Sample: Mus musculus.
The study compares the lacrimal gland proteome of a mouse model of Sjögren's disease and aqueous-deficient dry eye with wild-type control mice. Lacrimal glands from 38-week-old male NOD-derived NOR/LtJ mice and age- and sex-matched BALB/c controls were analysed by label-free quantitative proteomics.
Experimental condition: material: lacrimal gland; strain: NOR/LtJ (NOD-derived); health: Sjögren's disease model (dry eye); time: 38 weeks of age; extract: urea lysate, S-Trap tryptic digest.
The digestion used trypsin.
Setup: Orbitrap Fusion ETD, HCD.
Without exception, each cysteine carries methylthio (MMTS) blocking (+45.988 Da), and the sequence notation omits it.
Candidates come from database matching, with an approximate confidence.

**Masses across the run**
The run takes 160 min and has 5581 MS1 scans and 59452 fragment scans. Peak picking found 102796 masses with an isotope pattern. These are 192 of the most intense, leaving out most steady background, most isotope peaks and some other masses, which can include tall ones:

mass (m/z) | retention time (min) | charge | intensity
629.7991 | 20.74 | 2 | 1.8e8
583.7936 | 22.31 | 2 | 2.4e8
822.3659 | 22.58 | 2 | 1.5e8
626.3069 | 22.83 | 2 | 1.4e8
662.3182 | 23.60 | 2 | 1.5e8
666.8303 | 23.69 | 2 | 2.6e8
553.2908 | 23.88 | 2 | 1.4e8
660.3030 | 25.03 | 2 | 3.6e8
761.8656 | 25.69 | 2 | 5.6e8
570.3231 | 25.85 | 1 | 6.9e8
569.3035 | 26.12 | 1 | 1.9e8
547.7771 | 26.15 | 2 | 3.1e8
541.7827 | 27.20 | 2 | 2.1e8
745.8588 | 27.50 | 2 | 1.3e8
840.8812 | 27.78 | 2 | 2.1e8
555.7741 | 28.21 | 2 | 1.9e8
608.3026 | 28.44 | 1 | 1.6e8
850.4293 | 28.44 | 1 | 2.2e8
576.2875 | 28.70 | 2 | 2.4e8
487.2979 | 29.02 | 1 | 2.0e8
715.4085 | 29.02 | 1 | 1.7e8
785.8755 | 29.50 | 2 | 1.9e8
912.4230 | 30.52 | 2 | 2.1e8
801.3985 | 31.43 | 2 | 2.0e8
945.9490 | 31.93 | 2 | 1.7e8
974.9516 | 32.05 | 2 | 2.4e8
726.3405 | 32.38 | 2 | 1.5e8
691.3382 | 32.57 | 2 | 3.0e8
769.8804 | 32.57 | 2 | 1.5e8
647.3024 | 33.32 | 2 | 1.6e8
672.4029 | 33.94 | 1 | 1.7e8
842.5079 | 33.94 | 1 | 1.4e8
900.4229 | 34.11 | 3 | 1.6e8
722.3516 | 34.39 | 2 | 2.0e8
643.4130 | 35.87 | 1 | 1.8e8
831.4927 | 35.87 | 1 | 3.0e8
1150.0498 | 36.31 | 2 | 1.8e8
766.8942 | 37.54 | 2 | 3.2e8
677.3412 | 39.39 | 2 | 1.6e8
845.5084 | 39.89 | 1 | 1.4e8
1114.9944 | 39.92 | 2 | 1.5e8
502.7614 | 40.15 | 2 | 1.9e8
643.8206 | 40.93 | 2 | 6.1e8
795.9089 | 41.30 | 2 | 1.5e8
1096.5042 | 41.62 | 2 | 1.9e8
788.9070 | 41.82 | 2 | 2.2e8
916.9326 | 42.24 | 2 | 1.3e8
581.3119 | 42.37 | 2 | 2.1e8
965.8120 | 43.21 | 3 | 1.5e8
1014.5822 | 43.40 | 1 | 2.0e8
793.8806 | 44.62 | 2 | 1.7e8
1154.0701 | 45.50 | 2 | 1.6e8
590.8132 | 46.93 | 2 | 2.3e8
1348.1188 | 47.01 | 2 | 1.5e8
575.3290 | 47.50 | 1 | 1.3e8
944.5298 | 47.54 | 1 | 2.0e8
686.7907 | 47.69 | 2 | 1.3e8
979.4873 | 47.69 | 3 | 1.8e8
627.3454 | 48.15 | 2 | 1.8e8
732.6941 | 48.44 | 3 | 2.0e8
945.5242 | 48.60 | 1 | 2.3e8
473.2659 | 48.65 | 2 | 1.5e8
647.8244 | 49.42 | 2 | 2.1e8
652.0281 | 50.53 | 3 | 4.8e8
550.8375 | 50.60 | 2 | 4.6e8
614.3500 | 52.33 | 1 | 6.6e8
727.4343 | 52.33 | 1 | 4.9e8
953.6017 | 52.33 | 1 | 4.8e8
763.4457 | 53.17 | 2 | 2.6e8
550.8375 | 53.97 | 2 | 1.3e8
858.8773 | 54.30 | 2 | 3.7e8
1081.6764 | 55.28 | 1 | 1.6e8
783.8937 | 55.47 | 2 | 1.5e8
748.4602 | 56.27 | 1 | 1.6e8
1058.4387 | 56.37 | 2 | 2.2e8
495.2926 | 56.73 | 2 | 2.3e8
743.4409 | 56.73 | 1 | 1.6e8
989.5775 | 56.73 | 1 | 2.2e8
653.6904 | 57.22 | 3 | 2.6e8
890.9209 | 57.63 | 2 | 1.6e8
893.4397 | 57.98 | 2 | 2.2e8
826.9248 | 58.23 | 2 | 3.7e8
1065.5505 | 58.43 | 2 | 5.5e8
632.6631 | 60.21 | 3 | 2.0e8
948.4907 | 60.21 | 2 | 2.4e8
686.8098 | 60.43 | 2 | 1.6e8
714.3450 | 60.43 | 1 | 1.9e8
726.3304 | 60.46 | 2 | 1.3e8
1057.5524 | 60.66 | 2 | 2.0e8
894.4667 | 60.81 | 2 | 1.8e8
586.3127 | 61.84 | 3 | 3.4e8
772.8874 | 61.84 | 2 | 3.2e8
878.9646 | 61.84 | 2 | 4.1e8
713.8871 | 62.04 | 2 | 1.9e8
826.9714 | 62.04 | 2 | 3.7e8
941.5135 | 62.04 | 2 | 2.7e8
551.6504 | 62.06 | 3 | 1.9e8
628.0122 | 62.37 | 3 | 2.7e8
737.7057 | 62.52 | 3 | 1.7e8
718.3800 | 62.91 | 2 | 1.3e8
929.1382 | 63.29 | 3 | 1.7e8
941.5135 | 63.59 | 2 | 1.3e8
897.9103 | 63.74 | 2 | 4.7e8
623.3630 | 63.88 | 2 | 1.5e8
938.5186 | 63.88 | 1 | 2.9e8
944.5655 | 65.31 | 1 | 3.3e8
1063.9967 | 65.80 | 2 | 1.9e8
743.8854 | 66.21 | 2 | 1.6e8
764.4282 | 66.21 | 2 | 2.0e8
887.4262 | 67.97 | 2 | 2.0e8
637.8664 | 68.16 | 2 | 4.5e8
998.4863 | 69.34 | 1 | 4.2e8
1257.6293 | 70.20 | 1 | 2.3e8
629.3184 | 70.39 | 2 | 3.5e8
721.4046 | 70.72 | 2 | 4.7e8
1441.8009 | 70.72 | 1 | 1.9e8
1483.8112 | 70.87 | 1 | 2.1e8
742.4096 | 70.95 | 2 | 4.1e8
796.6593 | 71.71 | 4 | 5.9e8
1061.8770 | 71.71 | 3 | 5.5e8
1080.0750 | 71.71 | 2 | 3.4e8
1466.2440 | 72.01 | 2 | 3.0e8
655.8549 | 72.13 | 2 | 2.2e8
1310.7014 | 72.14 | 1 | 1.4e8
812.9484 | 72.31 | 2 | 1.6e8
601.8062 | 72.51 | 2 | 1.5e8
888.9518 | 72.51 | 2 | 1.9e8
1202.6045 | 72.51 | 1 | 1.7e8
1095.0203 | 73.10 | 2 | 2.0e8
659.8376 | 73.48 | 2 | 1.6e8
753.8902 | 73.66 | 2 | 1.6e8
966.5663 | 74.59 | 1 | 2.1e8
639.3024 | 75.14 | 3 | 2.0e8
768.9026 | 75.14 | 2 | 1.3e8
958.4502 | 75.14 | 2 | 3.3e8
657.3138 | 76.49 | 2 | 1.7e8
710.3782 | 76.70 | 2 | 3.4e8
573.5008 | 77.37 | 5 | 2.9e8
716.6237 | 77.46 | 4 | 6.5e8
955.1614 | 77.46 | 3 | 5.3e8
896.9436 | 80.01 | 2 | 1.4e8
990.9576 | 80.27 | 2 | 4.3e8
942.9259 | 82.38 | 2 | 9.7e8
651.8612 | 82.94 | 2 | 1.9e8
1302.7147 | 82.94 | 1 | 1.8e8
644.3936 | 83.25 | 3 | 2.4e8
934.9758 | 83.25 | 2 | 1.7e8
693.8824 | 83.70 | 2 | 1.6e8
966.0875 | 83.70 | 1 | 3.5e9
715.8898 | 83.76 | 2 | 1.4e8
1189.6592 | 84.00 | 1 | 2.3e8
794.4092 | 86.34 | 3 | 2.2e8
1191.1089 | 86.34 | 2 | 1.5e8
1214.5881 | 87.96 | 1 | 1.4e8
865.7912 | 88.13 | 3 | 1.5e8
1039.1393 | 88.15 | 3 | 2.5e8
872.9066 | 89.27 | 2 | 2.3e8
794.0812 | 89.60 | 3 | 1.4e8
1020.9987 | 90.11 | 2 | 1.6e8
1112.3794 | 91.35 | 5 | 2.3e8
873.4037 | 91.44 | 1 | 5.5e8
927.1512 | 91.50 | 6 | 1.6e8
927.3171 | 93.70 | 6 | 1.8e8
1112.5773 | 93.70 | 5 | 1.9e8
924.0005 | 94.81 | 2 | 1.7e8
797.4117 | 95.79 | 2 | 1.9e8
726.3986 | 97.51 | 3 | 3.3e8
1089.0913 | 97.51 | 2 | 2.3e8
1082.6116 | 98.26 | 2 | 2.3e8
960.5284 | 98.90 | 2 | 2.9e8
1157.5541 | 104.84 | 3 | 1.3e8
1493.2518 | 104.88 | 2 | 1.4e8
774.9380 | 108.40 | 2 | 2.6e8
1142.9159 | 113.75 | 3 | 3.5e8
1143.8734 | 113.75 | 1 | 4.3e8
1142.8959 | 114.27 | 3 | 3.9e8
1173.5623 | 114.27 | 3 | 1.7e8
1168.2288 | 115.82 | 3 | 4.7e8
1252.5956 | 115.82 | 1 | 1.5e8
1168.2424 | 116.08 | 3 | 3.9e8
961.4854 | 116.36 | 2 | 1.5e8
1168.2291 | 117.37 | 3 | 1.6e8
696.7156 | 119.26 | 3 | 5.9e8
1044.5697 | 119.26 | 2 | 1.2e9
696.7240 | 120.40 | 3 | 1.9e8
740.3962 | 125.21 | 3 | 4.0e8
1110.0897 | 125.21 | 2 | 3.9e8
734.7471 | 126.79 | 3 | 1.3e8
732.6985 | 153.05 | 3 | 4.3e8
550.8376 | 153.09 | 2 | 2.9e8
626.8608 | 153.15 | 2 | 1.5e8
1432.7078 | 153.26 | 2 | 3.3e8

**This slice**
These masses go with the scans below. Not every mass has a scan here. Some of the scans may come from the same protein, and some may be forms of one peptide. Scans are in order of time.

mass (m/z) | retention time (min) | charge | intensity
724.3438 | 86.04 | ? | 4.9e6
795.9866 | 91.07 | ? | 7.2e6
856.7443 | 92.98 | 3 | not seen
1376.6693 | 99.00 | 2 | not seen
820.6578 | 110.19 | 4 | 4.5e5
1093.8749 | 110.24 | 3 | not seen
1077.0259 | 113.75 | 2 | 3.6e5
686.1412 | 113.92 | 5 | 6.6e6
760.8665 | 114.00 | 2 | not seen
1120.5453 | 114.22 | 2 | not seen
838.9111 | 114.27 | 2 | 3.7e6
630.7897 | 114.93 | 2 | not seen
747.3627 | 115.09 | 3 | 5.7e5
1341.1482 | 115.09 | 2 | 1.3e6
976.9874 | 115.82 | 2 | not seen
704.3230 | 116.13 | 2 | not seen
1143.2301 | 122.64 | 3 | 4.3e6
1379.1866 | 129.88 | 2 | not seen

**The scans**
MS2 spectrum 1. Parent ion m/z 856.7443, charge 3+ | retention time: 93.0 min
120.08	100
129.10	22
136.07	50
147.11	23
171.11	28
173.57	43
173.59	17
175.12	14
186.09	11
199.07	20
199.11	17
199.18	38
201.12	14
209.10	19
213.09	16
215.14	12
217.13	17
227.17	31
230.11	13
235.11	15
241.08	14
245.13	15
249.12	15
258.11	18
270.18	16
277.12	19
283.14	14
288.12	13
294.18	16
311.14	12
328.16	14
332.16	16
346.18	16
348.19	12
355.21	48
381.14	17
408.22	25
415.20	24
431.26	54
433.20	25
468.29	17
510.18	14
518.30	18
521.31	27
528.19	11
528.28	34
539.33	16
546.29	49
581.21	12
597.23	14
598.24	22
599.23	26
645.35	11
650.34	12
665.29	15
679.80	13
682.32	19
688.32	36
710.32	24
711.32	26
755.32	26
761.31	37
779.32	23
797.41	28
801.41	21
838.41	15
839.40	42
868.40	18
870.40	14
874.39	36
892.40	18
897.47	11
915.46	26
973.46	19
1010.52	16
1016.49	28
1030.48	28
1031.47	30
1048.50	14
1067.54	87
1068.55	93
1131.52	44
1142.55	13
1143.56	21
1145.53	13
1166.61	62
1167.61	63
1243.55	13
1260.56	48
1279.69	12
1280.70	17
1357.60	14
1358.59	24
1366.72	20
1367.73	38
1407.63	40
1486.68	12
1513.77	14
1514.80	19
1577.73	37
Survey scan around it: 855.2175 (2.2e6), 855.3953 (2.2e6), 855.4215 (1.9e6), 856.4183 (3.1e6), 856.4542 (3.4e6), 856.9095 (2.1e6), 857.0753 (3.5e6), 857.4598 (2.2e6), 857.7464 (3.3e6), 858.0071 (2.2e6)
Peak labels: 147.11 = y1, 355.21 = y3, 468.29 = y4, 539.33 = y5, 688.32 = y6, 801.41 = y7, 915.46 = y8, 1016.49 = y9, 1131.52 = y10, 1260.56 = y11, 1407.63 = y12, 1577.73 = y14, 258.11 = b2, 779.32 = b7, 892.40 = b8, 1048.50 = b10, 129.10 = y1-18, 201.12 = y2-17, 1243.55 = y11-17, 241.08 = b2-17, 311.14 = b3-18, 528.19 = b5-17, 598.24 = b6-18, 599.23 = b6-17, 761.31 = b7-18, 874.39 = b8-18, 973.46 = b9-18, 1030.48 = b10-18, 1031.47 = b10-17, 1143.56 = b11-18, 230.11 = a2, 270.18 = int LVG, 288.12 = int EAS, 348.19 = int AYL, 120.08 = imm(F), 136.07 = imm(Y)
Peptide matches: {"QEASEAYLVGLFEDTNLCAIHAK": 0.99}
Protein: Histone H3.3 (H3-3a, P84244) (or a close relative)

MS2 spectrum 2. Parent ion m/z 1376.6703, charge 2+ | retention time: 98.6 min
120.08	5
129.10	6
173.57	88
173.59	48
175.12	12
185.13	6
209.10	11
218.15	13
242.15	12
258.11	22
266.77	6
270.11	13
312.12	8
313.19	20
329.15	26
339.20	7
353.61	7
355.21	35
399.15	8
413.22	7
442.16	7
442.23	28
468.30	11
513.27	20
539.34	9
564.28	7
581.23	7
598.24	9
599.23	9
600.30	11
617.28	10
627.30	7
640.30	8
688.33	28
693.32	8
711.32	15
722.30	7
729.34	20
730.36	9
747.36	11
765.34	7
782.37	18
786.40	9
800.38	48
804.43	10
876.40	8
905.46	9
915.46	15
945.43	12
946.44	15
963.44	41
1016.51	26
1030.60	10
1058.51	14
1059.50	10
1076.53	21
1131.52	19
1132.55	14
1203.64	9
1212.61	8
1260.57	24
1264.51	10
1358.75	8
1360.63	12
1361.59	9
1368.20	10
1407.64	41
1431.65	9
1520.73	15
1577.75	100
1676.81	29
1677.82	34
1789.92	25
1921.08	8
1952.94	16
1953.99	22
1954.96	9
Relative to scan 1, the neutral mass is about 184.11 Da heavier. Shared peaks include scan 1's y5, y6, y8, y9, y10, y11, y12 and y14. Moved by the same mass: that scan's b2 to 442.23 (b4 here), b7 to 963.44 (b9 here), b8 to 1076.53 (b10 here).
Peak labels: 218.15 = y2, 355.21 = y3, 468.30 = y4, 539.34 = y5, 688.33 = y6, 915.46 = y8, 1016.51 = y9, 1131.52 = y10, 1260.57 = y11, 1407.64 = y12, 1520.73 = y13, 1577.75 = y14, 1676.81 = y15, 1789.92 = y16, 1952.94 = y17, 185.13 = b2, 313.19 = b3, 442.23 = b4, 513.27 = b5, 600.30 = b6, 729.34 = b7, 800.38 = b8, 963.44 = b9, 1076.53 = b10, 129.10 = y1-18, 782.37 = b8-18, 945.43 = b9-18, 1058.51 = b10-18, 1059.50 = b10-17, 209.10 = int HA, 242.15 = int LQ, 258.11 = int QE, 329.15 = int QEA, 120.08 = imm(F), 1677.82 = y15 M+1
Peptide matches: {"ALQEASEAYLVGLFEDTNLCAIHAK": 0.99}
Protein: Histone H3.3 (H3-3a, P84244) (or a close relative)

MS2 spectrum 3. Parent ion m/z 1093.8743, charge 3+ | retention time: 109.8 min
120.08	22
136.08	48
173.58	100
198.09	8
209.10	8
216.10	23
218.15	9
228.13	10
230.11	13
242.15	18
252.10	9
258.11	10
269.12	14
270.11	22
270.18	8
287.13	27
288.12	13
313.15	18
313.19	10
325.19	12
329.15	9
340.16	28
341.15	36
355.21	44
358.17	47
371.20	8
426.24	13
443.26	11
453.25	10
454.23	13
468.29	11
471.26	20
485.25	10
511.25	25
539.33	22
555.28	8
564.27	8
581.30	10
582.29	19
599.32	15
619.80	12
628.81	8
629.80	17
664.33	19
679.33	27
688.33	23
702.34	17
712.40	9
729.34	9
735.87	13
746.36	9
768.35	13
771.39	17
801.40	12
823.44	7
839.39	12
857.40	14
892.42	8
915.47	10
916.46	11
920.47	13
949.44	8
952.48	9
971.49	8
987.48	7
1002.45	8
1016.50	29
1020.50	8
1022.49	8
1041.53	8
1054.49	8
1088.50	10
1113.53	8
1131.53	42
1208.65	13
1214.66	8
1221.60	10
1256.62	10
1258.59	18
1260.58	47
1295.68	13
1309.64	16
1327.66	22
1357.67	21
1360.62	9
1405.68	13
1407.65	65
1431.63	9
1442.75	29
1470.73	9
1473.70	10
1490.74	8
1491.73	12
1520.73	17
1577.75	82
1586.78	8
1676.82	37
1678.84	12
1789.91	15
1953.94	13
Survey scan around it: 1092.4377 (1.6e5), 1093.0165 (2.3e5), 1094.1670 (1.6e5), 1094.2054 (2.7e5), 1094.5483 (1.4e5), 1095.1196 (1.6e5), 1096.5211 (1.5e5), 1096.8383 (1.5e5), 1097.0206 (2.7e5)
Relative to scan 2, this peptide measures about 527.28 Da heavier. Recurring here: that scan's y9, y10, y11, y12, y13, y14, y15 and y16. Shifted by that mass: that scan's b2 to 712.40 (b8 here), b7 to 1256.62 (b13 here), b8 to 1327.66 (b14 here), b9 to 1490.74 (b15 here).
Peak labels: 218.15 = y2, 355.21 = y3, 468.29 = y4, 539.33 = y5, 688.33 = y6, 801.40 = y7, 915.47 = y8, 1016.50 = y9, 1131.53 = y10, 1260.58 = y11, 1407.65 = y12, 1520.73 = y13, 1577.75 = y14, 1676.82 = y15, 1789.91 = y16, 216.10 = b2, 287.13 = b3, 358.17 = b4, 471.26 = b5, 599.32 = b7, 712.40 = b8, 1256.62 = b13, 1327.66 = b14, 1490.74 = b15, 1113.53 = y10-18, 198.09 = b2-18, 269.12 = b3-18, 270.11 = b3-17, 340.16 = b4-18, 341.15 = b4-17, 453.25 = b5-18, 454.23 = b5-17, 511.25 = b6-17, 581.30 = b7-18, 582.29 = b7-17, 823.44 = b9-17, 952.48 = b10-17, 1309.64 = b14-18, 1473.70 = b15-17, 1586.78 = b16-17, 443.26 = a5, 209.10 = int HA, 228.13 = int NL, 230.11 = int SAA, 242.15 = int LQ, 258.11 = int QE, 270.18 = int LVG, 288.12 = int EAS, 313.19 = int ALQ, 329.15 = int QEA, 120.08 = imm(F), 136.08 = imm(Y)
Peptide matches: {"QSAAIGALQEASEAYLVGLFEDTNLCAIHAK": 0.99}
Protein: Histone H3.3 (H3-3a, P84244) (or a close relative)

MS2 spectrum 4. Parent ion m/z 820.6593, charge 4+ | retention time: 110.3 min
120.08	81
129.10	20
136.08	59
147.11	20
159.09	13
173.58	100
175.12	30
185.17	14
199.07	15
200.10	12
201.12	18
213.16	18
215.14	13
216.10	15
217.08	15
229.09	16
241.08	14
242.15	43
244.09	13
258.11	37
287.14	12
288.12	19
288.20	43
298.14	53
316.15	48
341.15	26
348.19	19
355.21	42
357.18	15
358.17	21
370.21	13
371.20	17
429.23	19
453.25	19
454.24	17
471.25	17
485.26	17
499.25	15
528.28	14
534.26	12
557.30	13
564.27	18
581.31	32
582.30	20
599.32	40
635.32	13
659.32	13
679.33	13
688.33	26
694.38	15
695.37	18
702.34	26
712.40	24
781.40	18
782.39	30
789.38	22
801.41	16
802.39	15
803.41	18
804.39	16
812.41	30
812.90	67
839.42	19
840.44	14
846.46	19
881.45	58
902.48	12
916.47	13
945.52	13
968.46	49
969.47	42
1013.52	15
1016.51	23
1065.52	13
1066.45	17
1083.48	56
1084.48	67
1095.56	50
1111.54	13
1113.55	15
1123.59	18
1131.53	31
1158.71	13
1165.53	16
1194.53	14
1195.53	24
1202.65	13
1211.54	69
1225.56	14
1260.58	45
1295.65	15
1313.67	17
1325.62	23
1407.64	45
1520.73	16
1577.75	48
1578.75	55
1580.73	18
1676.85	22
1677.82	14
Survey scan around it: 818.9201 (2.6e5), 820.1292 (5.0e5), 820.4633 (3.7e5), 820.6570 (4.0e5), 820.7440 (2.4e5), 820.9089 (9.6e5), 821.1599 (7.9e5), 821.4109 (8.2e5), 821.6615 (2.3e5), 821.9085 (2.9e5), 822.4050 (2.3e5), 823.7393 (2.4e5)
Same neutral mass as scan 3, at another charge. Shared peaks include that scan's y6, y7, y9, y10, y11, y12, y13 and y14.
Peak labels: 147.11 = y1, 355.21 = y3, 688.33 = y6, 801.41 = y7, 1016.51 = y9, 1131.53 = y10, 1260.58 = y11, 1407.64 = y12, 1520.73 = y13, 1577.75 = y14, 789.38 = y14(2+), 216.10 = b2, 287.14 = b3, 358.17 = b4, 471.25 = b5, 528.28 = b6, 599.32 = b7, 712.40 = b8, 129.10 = y1-18, 201.12 = y2-17, 1111.54 = y20-18(2+), 199.07 = b2-17, 341.15 = b4-17, 453.25 = b5-18, 581.31 = b7-18, 695.37 = b8-17, 242.15 = int AIG, 288.12 = int EAS, 348.19 = int AYL, 370.21 = int GALQ, 371.20 = int LQE, 120.08 = imm(F), 136.08 = imm(Y), 1578.75 = y14 M+1
Peptide matches: {"QSAAIGALQEASEAYLVGLFEDTNLCAIHAK": 0.99}
Protein: Histone H3.3 (H3-3a, P84244) (or a close relative)

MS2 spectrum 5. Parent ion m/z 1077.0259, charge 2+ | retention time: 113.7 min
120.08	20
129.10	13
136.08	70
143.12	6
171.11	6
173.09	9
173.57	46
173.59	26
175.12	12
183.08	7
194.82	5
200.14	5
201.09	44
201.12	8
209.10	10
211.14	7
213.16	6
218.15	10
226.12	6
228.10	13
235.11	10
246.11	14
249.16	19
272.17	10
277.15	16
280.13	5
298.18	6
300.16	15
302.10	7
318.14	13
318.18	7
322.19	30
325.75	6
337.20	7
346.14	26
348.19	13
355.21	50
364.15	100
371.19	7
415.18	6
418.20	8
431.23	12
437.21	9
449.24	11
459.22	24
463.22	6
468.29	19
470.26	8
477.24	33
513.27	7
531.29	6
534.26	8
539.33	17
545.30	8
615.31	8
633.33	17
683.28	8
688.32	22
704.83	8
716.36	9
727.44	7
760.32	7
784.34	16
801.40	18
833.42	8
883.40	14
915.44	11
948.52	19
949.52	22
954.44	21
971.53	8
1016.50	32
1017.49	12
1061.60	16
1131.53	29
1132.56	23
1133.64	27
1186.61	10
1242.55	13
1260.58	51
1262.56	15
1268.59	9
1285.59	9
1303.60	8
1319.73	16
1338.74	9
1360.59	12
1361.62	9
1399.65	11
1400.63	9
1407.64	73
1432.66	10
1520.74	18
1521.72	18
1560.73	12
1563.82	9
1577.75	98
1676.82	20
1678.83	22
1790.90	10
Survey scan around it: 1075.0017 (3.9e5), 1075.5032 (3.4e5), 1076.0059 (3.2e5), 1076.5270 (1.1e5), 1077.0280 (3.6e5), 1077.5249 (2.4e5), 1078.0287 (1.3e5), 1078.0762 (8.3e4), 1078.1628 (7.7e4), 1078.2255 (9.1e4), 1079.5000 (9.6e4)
Relative to scan 1, this peptide measures about 415.17 Da lighter. The peaks in common include scan 1's y4, y5, y6, y9, y10, y11, y12 and y14. Shifted by that mass: scan 1's b7 to 364.15 (b3 here), b8 to 477.24 (b4 here), b10 to 633.33 (b6 here).
Peak labels: 218.15 = y2, 355.21 = y3, 468.29 = y4, 539.33 = y5, 688.32 = y6, 1016.50 = y9, 1131.53 = y10, 1260.58 = y11, 1407.64 = y12, 1520.74 = y13, 1577.75 = y14, 1676.82 = y15, 201.09 = b2, 364.15 = b3, 477.24 = b4, 633.33 = b6, 129.10 = y1-18, 200.14 = y2-18, 201.12 = y2-17, 337.20 = y3-18, 1242.55 = y11-18, 1560.73 = y14-17, 183.08 = b2-18, 346.14 = b3-18, 459.22 = b4-18, 615.31 = b6-18, 173.09 = a2, 449.24 = a4, 143.12 = int GL-28, 171.11 = int GL, 209.10 = int HA, 213.16 = int LV, 235.11 = int AY, 249.16 = int YL-28, 277.15 = int YL, 318.18 = int GLF, 322.19 = int AIH, 348.19 = int AYL, 120.08 = imm(F), 136.08 = imm(Y)
Peptide matches: {"EAYLVGLFEDTNLCAIHAK": 0.99}
Protein: Histone H3.3 (H3-3a, P84244) (or a close relative)

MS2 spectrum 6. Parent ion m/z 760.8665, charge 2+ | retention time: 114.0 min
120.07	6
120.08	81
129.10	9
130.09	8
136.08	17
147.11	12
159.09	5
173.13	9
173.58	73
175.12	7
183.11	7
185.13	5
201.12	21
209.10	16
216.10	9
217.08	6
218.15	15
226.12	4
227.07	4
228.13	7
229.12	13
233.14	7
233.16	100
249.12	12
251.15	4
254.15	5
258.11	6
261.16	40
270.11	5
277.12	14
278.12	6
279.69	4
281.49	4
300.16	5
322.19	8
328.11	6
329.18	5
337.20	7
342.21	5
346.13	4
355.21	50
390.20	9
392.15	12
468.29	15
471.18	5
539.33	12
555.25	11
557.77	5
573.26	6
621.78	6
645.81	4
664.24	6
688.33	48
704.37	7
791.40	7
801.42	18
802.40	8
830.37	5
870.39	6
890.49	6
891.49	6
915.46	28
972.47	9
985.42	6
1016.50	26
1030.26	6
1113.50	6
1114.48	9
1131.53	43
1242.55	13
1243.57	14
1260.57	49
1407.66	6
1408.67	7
Compared with scan 5, this peptide measures about 632.32 Da lighter. Recurring here: scan 5's y2, y3, y4, y5, y6, y9, y10 and y11.
Peak labels: 147.11 = y1, 218.15 = y2, 355.21 = y3, 468.29 = y4, 539.33 = y5, 688.33 = y6, 801.42 = y7, 915.46 = y8, 1016.50 = y9, 1131.53 = y10, 1260.57 = y11, 261.16 = b2, 390.20 = b3, 129.10 = y1-18, 130.09 = y1-17, 201.12 = y2-17, 337.20 = y3-18, 1242.55 = y11-18, 621.78 = y11-18(2+), 233.16 = a2, 185.13 = int AI, 209.10 = int HA, 216.10 = int TN, 217.08 = int DT, 228.13 = int NL, 249.12 = int FE-28, 277.12 = int FE, 322.19 = int AIH, 328.11 = int EDT-18, 329.18 = int TNL, 346.13 = int EDT, 392.15 = int FED, 471.18 = int CAIH, 120.08 = imm(F)
Peptide matches: {"LFEDTNLCAIHAK": 0.99}
Protein: Histone H3.3 (H3-3a, P84244) (or a close relative)

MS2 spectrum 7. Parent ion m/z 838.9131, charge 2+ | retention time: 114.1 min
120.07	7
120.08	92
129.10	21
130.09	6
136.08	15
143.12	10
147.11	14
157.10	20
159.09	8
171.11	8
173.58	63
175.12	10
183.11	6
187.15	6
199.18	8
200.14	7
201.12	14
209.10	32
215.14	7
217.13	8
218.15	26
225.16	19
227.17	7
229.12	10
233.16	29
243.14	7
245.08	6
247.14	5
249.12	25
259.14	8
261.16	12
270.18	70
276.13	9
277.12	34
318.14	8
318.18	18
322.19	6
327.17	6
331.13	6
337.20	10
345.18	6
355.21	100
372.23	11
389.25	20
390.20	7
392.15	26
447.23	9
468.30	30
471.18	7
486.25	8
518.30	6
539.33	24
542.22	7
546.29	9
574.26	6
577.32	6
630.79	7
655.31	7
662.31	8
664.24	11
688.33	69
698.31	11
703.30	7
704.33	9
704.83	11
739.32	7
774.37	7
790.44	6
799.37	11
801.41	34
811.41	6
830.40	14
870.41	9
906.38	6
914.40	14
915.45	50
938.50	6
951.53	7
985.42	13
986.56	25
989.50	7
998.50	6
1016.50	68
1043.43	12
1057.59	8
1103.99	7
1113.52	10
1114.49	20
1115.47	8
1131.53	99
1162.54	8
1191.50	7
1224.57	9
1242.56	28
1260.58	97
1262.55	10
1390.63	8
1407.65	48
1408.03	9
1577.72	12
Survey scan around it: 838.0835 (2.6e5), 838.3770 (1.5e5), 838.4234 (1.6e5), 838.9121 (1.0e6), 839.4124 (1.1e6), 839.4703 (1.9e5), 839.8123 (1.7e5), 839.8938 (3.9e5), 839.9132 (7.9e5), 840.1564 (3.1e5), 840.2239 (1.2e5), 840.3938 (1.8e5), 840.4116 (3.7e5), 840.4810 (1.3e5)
Compared with scan 6, the neutral mass is about 156.09 Da heavier. The peaks in common include scan 6's y4, y5, y6, y7, y8, y9, y10 and y11. Shifted by that mass: that scan's b3 to 546.29 (b5 here).
Peak labels: 147.11 = y1, 218.15 = y2, 355.21 = y3, 468.30 = y4, 539.33 = y5, 688.33 = y6, 801.41 = y7, 915.45 = y8, 1016.50 = y9, 1131.53 = y10, 1260.58 = y11, 630.79 = y11(2+), 1407.65 = y12, 704.33 = y12(2+), 157.10 = b2, 270.18 = b3, 546.29 = b5, 989.50 = b9, 130.09 = y1-17, 200.14 = y2-18, 201.12 = y2-17, 337.20 = y3-18, 998.50 = y9-18, 1113.52 = y10-18, 1242.56 = y11-18, 1390.63 = y12-17, 129.10 = a2, 518.30 = a5, 830.40 = parent-17(2+), 143.12 = int GL-28, 171.11 = int GL, 209.10 = int HA, 233.16 = int LF-28, 245.08 = int ED, 249.12 = int FE-28, 261.16 = int LF, 277.12 = int FE, 318.18 = int GLF, 322.19 = int AIH, 331.13 = int DTN, 392.15 = int FED, 447.23 = int GLFE, 471.18 = int CAIH, 120.08 = imm(F), 704.83 = y12(2+) M+1
Peptide matches: {"VGLFEDTNLCAIHAK": 0.99}
Protein: Histone H3.3 (H3-3a, P84244) (or a close relative)

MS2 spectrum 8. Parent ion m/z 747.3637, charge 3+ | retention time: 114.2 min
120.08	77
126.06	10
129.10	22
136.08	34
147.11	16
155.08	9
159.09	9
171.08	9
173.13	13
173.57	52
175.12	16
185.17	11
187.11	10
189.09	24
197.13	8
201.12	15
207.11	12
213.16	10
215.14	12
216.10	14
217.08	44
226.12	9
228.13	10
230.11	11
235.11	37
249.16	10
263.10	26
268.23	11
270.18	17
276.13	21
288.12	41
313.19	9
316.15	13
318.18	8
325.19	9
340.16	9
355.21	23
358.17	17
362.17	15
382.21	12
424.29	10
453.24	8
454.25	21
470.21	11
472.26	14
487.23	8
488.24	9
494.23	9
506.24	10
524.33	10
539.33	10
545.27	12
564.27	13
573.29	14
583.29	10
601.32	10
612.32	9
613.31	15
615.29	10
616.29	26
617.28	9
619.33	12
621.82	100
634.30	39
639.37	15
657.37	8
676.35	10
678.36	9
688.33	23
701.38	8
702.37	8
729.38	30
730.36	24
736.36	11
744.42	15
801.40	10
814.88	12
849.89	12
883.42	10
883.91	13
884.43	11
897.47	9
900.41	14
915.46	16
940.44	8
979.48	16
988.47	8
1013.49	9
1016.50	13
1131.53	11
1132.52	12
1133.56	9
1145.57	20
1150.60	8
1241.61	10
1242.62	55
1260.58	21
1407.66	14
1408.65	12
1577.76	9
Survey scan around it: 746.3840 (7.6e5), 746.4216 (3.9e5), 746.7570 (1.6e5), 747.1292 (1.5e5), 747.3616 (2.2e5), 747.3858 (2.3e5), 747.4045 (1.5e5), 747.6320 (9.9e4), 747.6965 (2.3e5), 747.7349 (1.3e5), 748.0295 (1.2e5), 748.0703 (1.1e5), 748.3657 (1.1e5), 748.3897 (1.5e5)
Against scan 5, the neutral mass is about 87.03 Da heavier. Recurring here: that scan's y3, y5, y6, y9, y10, y11, y12 and y14. Moved by the same mass: scan 5's b2 to 288.12 (b3 here), b4 to 564.27 (b5 here).
Peak labels: 147.11 = y1, 355.21 = y3, 539.33 = y5, 688.33 = y6, 801.40 = y7, 915.46 = y8, 1016.50 = y9, 1131.53 = y10, 1260.58 = y11, 1407.66 = y12, 1577.76 = y14, 217.08 = b2, 288.12 = b3, 564.27 = b5, 129.10 = y1-18, 201.12 = y2-17, 189.09 = a2, 270.18 = int LVG, 318.18 = int GLF, 120.08 = imm(F), 136.08 = imm(Y)
Peptide matches: {"SEAYLVGLFEDTNLCAIHAK": 0.99}
Protein: Histone H3.3 (H3-3a, P84244) (or a close relative)

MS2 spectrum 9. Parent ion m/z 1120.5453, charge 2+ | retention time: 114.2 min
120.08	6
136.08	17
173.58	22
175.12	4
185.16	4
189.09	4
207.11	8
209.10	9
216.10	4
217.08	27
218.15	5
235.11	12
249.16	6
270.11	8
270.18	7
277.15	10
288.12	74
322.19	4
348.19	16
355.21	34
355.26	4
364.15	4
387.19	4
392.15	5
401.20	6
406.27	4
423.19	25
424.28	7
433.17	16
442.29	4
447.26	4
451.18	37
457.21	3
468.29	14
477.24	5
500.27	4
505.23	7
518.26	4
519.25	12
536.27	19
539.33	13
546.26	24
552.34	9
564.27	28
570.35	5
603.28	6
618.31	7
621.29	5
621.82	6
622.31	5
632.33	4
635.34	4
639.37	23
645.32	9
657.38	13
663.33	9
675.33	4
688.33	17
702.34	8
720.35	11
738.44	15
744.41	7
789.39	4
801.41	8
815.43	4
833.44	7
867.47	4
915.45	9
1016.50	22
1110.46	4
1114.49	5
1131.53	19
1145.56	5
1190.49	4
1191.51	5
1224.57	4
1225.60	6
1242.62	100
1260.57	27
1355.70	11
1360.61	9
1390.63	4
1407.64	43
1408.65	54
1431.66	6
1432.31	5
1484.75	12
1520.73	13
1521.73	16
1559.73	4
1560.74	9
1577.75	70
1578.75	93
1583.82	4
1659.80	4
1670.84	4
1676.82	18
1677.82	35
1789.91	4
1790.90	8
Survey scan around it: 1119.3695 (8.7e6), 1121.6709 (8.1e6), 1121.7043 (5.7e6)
Same neutral mass as scan 8, in a different charge state and at about the same time. The peaks in common include that scan's y6, y7, y8, y9, y10, y11, y12 and y14.
Peak labels: 218.15 = y2, 355.21 = y3, 468.29 = y4, 539.33 = y5, 688.33 = y6, 801.41 = y7, 915.45 = y8, 1016.50 = y9, 1131.53 = y10, 1260.57 = y11, 1407.64 = y12, 1520.73 = y13, 1577.75 = y14, 1676.82 = y15, 1789.91 = y16, 217.08 = b2, 288.12 = b3, 451.18 = b4, 564.27 = b5, 663.33 = b6, 720.35 = b7, 833.44 = b8, 1224.57 = b11, 1559.73 = y14-18, 1659.80 = y15-17, 270.11 = b3-18, 433.17 = b4-18, 546.26 = b5-18, 645.32 = b6-18, 702.34 = b7-18, 815.43 = b8-18, 189.09 = a2, 423.19 = a4, 536.27 = a5, 635.34 = a6, 207.11 = int AY-28, 209.10 = int HA, 216.10 = int TN, 235.11 = int AY, 249.16 = int YL-28, 270.18 = int LVG, 277.15 = int YL, 322.19 = int AIH, 348.19 = int AYL, 364.15 = int EAY, 392.15 = int FED, 447.26 = int AYLV, 477.24 = int EAYL, 505.23 = int LFED, 120.08 = imm(F), 136.08 = imm(Y), 1408.65 = y12 M+1, 1521.73 = y13 M+1, 1578.75 = y14 M+1, 1677.82 = y15 M+1, 1790.90 = y16 M+1
Peptide matches: {"SEAYLVGLFEDTNLCAIHAK": 0.90}
Protein: Histone H3.3 (H3-3a, P84244) (or a close relative)

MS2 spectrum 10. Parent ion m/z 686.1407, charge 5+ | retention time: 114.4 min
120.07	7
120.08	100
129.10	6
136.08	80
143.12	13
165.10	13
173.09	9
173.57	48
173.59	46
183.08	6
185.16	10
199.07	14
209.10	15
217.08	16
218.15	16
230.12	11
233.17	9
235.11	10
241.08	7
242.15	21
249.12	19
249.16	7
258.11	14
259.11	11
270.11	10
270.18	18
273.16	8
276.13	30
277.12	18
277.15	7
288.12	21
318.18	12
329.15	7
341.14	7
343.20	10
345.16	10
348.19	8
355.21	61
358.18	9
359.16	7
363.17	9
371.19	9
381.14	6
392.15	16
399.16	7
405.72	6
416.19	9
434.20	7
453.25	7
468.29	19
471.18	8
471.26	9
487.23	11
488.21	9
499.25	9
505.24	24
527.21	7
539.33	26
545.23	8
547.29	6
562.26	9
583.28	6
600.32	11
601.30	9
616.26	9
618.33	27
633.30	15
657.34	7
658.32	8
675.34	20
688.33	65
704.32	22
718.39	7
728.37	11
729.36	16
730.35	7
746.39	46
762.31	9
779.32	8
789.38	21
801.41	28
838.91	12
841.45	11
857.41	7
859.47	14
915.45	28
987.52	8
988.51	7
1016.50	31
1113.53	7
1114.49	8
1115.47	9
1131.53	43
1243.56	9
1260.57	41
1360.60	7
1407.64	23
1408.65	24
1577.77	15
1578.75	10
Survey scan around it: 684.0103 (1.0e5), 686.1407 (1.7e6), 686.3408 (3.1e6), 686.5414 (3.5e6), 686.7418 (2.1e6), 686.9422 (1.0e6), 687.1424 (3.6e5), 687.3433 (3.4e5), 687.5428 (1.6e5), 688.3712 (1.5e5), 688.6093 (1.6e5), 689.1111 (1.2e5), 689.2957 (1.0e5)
Against scan 4, the neutral mass is about 147.06 Da heavier. Recurring here: that scan's y3, y6, y7, y9, y10, y11, y12 and y14(2+). Shifted by that mass: that scan's b3 to 434.20 (b4 here), b4 to 505.24 (b5 here), b5 to 618.33 (b6 here), b6 to 675.34 (b7 here), b7 to 746.39 (b8 here).
Peak labels: 218.15 = y2, 355.21 = y3, 468.29 = y4, 539.33 = y5, 688.33 = y6, 230.12 = y6(3+), 801.41 = y7, 915.45 = y8, 1016.50 = y9, 1131.53 = y10, 1260.57 = y11, 1407.64 = y12, 704.32 = y12(2+), 789.38 = y14(2+), 838.91 = y15(2+), 276.13 = b2, 363.17 = b3, 434.20 = b4, 505.24 = b5, 618.33 = b6, 675.34 = b7, 746.39 = b8, 859.47 = b9, 987.52 = b10, 129.10 = y1-18, 1113.53 = y10-18, 1114.49 = y10-17, 1243.56 = y11-17, 259.11 = b2-17, 345.16 = b3-18, 416.19 = b4-18, 487.23 = b5-18, 488.21 = b5-17, 600.32 = b6-18, 601.30 = b6-17, 657.34 = b7-18, 658.32 = b7-17, 728.37 = b8-18, 729.36 = b8-17, 841.45 = b9-18, 718.39 = a8, 199.07 = int SE-18, 209.10 = int HA, 217.08 = int SE, 235.11 = int AY, 242.15 = int LQ, 249.12 = int FE-28, 249.16 = int YL-28, 258.11 = int QE, 270.11 = int EAS-18, 270.18 = int LVG, 277.12 = int FE, 277.15 = int YL, 288.12 = int EAS, 318.18 = int GLF, 329.15 = int QEA, 343.20 = int SAAI, 348.19 = int AYL, 358.18 = int QSAA, 371.19 = int LQE, 392.15 = int FED, 471.18 = int CAIH, 120.08 = imm(F), 136.08 = imm(Y), 1408.65 = y12 M+1
Peptide matches: {"FQSAAIGALQEASEAYLVGLFEDTNLCAIHAK": 0.99}
Protein: Histone H3.3 (H3-3a, P84244) (or a close relative)

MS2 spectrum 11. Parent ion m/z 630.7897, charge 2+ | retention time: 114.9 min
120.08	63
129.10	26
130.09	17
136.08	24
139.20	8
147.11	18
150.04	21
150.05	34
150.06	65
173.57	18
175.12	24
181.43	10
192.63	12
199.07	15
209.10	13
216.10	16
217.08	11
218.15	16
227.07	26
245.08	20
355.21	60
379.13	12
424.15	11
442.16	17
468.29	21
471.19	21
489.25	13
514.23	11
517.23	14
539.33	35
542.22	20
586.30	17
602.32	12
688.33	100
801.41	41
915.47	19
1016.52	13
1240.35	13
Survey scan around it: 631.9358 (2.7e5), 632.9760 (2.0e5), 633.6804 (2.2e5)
Relative to scan 6, the neutral mass is about 260.15 Da lighter. Shared peaks include scan 6's y1, y2, y3, y4, y5, y6 and y7.
Peak labels: 147.11 = y1, 218.15 = y2, 355.21 = y3, 468.29 = y4, 539.33 = y5, 688.33 = y6, 801.41 = y7, 245.08 = b2, 129.10 = y1-18, 130.09 = y1-17, 227.07 = b2-18, 442.16 = b4-18, 217.08 = a2, 209.10 = int HA, 216.10 = int TN, 471.19 = int CAIH
Peptide matches: {"EDTNLCAIHAK": 0.99}
Protein: Histone H3.3 (H3-3a, P84244) (or a close relative)

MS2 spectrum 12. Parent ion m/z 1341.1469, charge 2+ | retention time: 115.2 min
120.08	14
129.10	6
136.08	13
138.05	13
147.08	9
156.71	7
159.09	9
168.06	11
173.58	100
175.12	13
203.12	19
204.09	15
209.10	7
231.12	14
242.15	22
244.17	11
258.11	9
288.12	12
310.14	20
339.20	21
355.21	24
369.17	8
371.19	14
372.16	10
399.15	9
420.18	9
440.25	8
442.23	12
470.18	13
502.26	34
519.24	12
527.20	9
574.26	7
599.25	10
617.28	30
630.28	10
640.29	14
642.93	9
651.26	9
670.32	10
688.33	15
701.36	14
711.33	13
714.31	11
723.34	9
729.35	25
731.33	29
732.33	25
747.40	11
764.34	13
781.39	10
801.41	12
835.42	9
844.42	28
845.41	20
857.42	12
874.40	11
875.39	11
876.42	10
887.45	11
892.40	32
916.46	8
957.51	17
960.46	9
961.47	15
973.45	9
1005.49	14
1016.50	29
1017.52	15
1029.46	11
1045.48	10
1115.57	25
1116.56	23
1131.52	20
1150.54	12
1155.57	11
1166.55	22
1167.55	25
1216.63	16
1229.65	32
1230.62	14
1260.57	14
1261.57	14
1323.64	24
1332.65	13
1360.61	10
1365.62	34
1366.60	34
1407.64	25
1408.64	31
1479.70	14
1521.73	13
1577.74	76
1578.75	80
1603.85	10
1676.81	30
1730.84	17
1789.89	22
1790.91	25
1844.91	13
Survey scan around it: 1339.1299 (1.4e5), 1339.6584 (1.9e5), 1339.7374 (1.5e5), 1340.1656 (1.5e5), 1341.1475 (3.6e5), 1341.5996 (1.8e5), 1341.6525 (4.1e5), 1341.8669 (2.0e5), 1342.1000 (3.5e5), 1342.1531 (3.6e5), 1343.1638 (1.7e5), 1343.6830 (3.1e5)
Compared with scan 2, this peptide measures about 71.05 Da lighter. Recurring here: scan 2's y6, y9, y10, y11, y12, y14, y15 and y16. Moved by the same mass: scan 2's b4 to 371.19 (b3 here), b5 to 442.23 (b4 here), b8 to 729.35 (b7 here), b9 to 892.40 (b8 here), b10 to 1005.49 (b9 here).
Peak labels: 355.21 = y3, 688.33 = y6, 801.41 = y7, 1016.50 = y9, 1131.52 = y10, 1260.57 = y11, 1407.64 = y12, 1577.74 = y14, 1676.81 = y15, 1789.89 = y16, 242.15 = b2, 371.19 = b3, 442.23 = b4, 729.35 = b7, 892.40 = b8, 1005.49 = b9, 129.10 = y1-18, 640.29 = b6-18, 711.33 = b7-18, 874.40 = b8-18, 1332.65 = parent-17(2+), 288.12 = int EAS, 120.08 = imm(F), 136.08 = imm(Y), 1261.57 = y11 M+1, 1408.64 = y12 M+1, 1578.75 = y14 M+1
Peptide matches: {"LQEASEAYLVGLFEDTNLCAIHAK": 0.99}
Protein: Histone H3.3 (H3-3a, P84244) (or a close relative)

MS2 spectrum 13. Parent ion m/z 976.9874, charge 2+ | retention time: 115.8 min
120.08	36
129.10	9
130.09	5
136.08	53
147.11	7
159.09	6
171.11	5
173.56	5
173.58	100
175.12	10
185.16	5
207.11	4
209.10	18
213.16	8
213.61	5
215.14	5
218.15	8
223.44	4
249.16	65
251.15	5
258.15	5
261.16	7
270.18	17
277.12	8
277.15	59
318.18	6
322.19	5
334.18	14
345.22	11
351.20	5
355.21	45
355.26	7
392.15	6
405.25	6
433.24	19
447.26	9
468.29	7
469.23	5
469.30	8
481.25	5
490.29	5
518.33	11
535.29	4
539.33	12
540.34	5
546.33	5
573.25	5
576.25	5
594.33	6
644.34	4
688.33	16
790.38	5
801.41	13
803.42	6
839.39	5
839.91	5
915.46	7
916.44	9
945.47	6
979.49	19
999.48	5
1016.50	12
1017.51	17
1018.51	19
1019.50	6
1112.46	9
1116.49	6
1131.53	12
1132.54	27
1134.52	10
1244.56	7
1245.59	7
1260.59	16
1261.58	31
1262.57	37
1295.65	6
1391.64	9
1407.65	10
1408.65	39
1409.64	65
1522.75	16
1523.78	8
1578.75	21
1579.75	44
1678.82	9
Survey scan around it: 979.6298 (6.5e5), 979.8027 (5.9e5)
Against scan 5, this peptide measures about 200.08 Da lighter. Shared peaks include that scan's y2, y3, y4, y5, y6, y9, y10 and y12. Shifted by that mass: that scan's b4 to 277.15 (b2 here), b6 to 433.24 (b4 here).
Peak labels: 147.11 = y1, 218.15 = y2, 355.21 = y3, 468.29 = y4, 539.33 = y5, 688.33 = y6, 801.41 = y7, 915.46 = y8, 1016.50 = y9, 1131.53 = y10, 1407.65 = y12, 277.15 = b2, 433.24 = b4, 546.33 = b5, 129.10 = y1-18, 130.09 = y1-17, 249.16 = a2, 405.25 = a4, 518.33 = a5, 270.18 = int LVG, 318.18 = int GLF, 392.15 = int FED, 120.08 = imm(F), 136.08 = imm(Y)
Peptide matches: {"YLVGLFEDTNLCAIHAK": 0.98}
Protein: Histone H3.3 (H3-3a, P84244) (or a close relative)

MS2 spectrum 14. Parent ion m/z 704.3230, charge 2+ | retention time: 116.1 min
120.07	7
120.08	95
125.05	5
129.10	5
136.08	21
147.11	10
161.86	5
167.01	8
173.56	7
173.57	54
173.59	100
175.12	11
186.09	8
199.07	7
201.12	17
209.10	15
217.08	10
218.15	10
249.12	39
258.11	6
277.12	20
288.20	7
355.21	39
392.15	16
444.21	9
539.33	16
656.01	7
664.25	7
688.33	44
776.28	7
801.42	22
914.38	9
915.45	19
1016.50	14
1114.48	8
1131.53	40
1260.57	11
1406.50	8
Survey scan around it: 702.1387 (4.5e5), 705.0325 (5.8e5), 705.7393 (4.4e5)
Compared with scan 6, the neutral mass is about 113.09 Da lighter. The peaks in common include that scan's y3, y5, y6, y7, y8, y9, y10 and y11. Moved by the same mass: that scan's b3 to 277.12 (b2 here).
Peak labels: 147.11 = y1, 218.15 = y2, 355.21 = y3, 539.33 = y5, 688.33 = y6, 801.42 = y7, 915.45 = y8, 1016.50 = y9, 1131.53 = y10, 1260.57 = y11, 277.12 = b2, 392.15 = b3, 129.10 = y1-18, 201.12 = y2-17, 249.12 = a2, 199.07 = int DT-18, 209.10 = int HA, 217.08 = int DT, 120.08 = imm(F)
Peptide matches: {"FEDTNLCAIHAK": 0.99}
Protein: Histone H3.3 (H3-3a, P84244) (or a close relative)

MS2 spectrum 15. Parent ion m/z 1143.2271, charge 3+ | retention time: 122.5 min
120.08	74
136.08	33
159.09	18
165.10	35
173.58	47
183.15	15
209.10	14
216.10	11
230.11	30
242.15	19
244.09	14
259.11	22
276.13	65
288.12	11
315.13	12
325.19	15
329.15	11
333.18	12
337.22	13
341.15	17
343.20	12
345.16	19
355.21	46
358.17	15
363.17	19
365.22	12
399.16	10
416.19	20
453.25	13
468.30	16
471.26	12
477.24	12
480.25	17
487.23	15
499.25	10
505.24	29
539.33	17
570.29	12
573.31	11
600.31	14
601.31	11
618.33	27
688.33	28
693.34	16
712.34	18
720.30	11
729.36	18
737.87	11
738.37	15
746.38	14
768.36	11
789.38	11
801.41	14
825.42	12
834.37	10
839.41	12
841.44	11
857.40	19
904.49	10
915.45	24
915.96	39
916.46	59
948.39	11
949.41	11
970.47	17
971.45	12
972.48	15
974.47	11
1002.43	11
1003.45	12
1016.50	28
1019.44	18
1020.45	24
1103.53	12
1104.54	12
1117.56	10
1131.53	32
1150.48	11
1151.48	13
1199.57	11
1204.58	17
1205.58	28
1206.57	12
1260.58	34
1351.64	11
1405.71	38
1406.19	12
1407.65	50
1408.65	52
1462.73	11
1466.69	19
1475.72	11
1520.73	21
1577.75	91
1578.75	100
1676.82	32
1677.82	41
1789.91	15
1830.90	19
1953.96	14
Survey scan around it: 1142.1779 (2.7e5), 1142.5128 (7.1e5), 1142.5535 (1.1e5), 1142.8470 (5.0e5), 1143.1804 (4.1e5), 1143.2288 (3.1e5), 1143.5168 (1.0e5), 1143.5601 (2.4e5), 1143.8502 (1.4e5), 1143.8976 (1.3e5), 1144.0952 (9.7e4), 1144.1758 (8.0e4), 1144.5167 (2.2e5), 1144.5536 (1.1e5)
Peak labels: 355.21 = y3, 468.30 = y4, 539.33 = y5, 688.33 = y6, 801.41 = y7, 915.45 = y8, 1016.50 = y9, 1131.53 = y10, 1260.58 = y11, 1407.65 = y12, 1520.73 = y13, 1577.75 = y14, 789.38 = y14(2+), 1676.82 = y15, 1789.91 = y16, 276.13 = b2, 363.17 = b3, 505.24 = b5, 618.33 = b6, 746.38 = b8, 259.11 = b2-17, 345.16 = b3-18, 416.19 = b4-18, 487.23 = b5-18, 600.31 = b6-18, 601.31 = b6-17, 729.36 = b8-17, 477.24 = a5, 209.10 = int HA, 216.10 = int QS, 230.11 = int SAA, 242.15 = int LQ, 288.12 = int EAS, 329.15 = int QEA, 343.20 = int SAAI, 358.17 = int QSAA, 120.08 = imm(F), 136.08 = imm(Y), 916.46 = y8 M+1, 1408.65 = y12 M+1, 1578.75 = y14 M+1, 1677.82 = y15 M+1
Peptide matches: {"FQSAAIGALQEASEAYLVGLFEDTNLCAIHAK via the M+1 peak": 0.80, "FQSAAIGALQ(deam)EASEAYLVGLFEDTNLCAIHAK": 0.10}
Protein: Histone H3.3 (H3-3a, P84244) (or a close relative)

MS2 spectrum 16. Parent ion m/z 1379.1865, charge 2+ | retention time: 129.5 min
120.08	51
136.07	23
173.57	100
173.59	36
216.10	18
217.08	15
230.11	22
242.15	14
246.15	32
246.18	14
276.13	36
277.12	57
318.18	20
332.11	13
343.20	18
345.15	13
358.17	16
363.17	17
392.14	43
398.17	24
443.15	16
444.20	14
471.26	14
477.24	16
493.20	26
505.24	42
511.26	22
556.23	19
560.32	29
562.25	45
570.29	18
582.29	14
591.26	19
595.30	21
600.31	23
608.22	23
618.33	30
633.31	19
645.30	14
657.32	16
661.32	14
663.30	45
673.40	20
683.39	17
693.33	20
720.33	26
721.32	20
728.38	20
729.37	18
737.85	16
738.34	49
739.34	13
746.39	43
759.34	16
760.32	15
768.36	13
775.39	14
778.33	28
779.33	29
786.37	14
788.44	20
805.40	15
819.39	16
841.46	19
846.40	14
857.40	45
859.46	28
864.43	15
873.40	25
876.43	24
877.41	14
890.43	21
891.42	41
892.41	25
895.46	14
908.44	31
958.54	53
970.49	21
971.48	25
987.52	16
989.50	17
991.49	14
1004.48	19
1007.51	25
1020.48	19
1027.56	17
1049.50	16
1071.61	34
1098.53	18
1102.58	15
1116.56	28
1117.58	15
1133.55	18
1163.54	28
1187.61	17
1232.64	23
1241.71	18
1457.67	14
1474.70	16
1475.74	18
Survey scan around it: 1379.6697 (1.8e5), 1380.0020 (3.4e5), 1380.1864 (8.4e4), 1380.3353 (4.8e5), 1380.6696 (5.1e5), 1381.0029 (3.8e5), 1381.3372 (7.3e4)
Against scan 10, the neutral mass is about 669.31 Da lighter. Shared peaks include scan 10's b2, b3, b5, b6, b8, b9 and b10. Moved by the same mass: scan 10's y8 to 246.15 (y2 here), y11 to 591.26 (y5 here).
Peak labels: 246.15 = y2, 591.26 = y5, 908.44 = y8, 1007.51 = y9, 276.13 = b2, 363.17 = b3, 505.24 = b5, 618.33 = b6, 746.39 = b8, 859.46 = b9, 987.52 = b10, 1116.56 = b11, 1187.61 = b12, 1474.70 = b15, 444.20 = y4-18, 720.33 = y6-18, 890.43 = y8-18, 891.42 = y8-17, 989.50 = y9-18, 1102.58 = y10-18, 345.15 = b3-18, 600.31 = b6-18, 728.38 = b8-18, 729.37 = b8-17, 841.46 = b9-18, 970.49 = b10-17, 477.24 = a5, 230.11 = int SAA, 242.15 = int AIG, 318.18 = int GLF, 343.20 = int SAAI, 392.14 = int FED, 493.20 = int FEDT, 120.08 = imm(F), 136.07 = imm(Y), 971.48 = b10-17 M+1
Peptide matches: {"FQSAAIGALQEASEAYLVGLFEDTNL": 0.99}
Protein: Histone H3.3 (H3-3a, P84244) (or a close relative)

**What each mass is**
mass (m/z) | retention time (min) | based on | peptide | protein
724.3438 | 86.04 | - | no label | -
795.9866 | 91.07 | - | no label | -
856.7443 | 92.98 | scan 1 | QEASEAYLVGLFEDTNLCAIHAK | H3-3a (or a close relative)
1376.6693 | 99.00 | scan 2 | ALQEASEAYLVGLFEDTNLCAIHAK | H3-3a (or a close relative)
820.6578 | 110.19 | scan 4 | QSAAIGALQEASEAYLVGLFEDTNLCAIHAK | H3-3a (or a close relative)
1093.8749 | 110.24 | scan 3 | QSAAIGALQEASEAYLVGLFEDTNLCAIHAK | H3-3a (or a close relative)
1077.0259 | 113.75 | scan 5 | EAYLVGLFEDTNLCAIHAK | H3-3a (or a close relative)
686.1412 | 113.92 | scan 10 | FQSAAIGALQEASEAYLVGLFEDTNLCAIHAK | H3-3a (or a close relative)
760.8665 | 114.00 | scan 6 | LFEDTNLCAIHAK | H3-3a (or a close relative)
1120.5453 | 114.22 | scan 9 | SEAYLVGLFEDTNLCAIHAK | H3-3a (or a close relative)
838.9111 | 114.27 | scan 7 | VGLFEDTNLCAIHAK | H3-3a (or a close relative)
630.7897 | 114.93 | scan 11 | EDTNLCAIHAK | H3-3a (or a close relative)
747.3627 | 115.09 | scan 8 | SEAYLVGLFEDTNLCAIHAK | H3-3a (or a close relative)
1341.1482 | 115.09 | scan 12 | LQEASEAYLVGLFEDTNLCAIHAK | H3-3a (or a close relative)
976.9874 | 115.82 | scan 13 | YLVGLFEDTNLCAIHAK | H3-3a (or a close relative)
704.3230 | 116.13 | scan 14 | FEDTNLCAIHAK | H3-3a (or a close relative)
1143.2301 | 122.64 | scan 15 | FQSAAIGALQEASEAYLVGLFEDTNLCAIHAK via the M+1 peak (uncertain) | H3-3a (or a close relative)
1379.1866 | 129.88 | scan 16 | FQSAAIGALQEASEAYLVGLFEDTNL | H3-3a (or a close relative)

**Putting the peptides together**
- Scans 1, 2, 3, 4, 5, 6, 7, 8, 9, 10, 11, 12, 13, 14, 15 and 16: 13 peptides of Histone H3.3 (H3-3a, P84244). These scans cover residues 85-116 of its 136 residues. Each could also come from a close relative.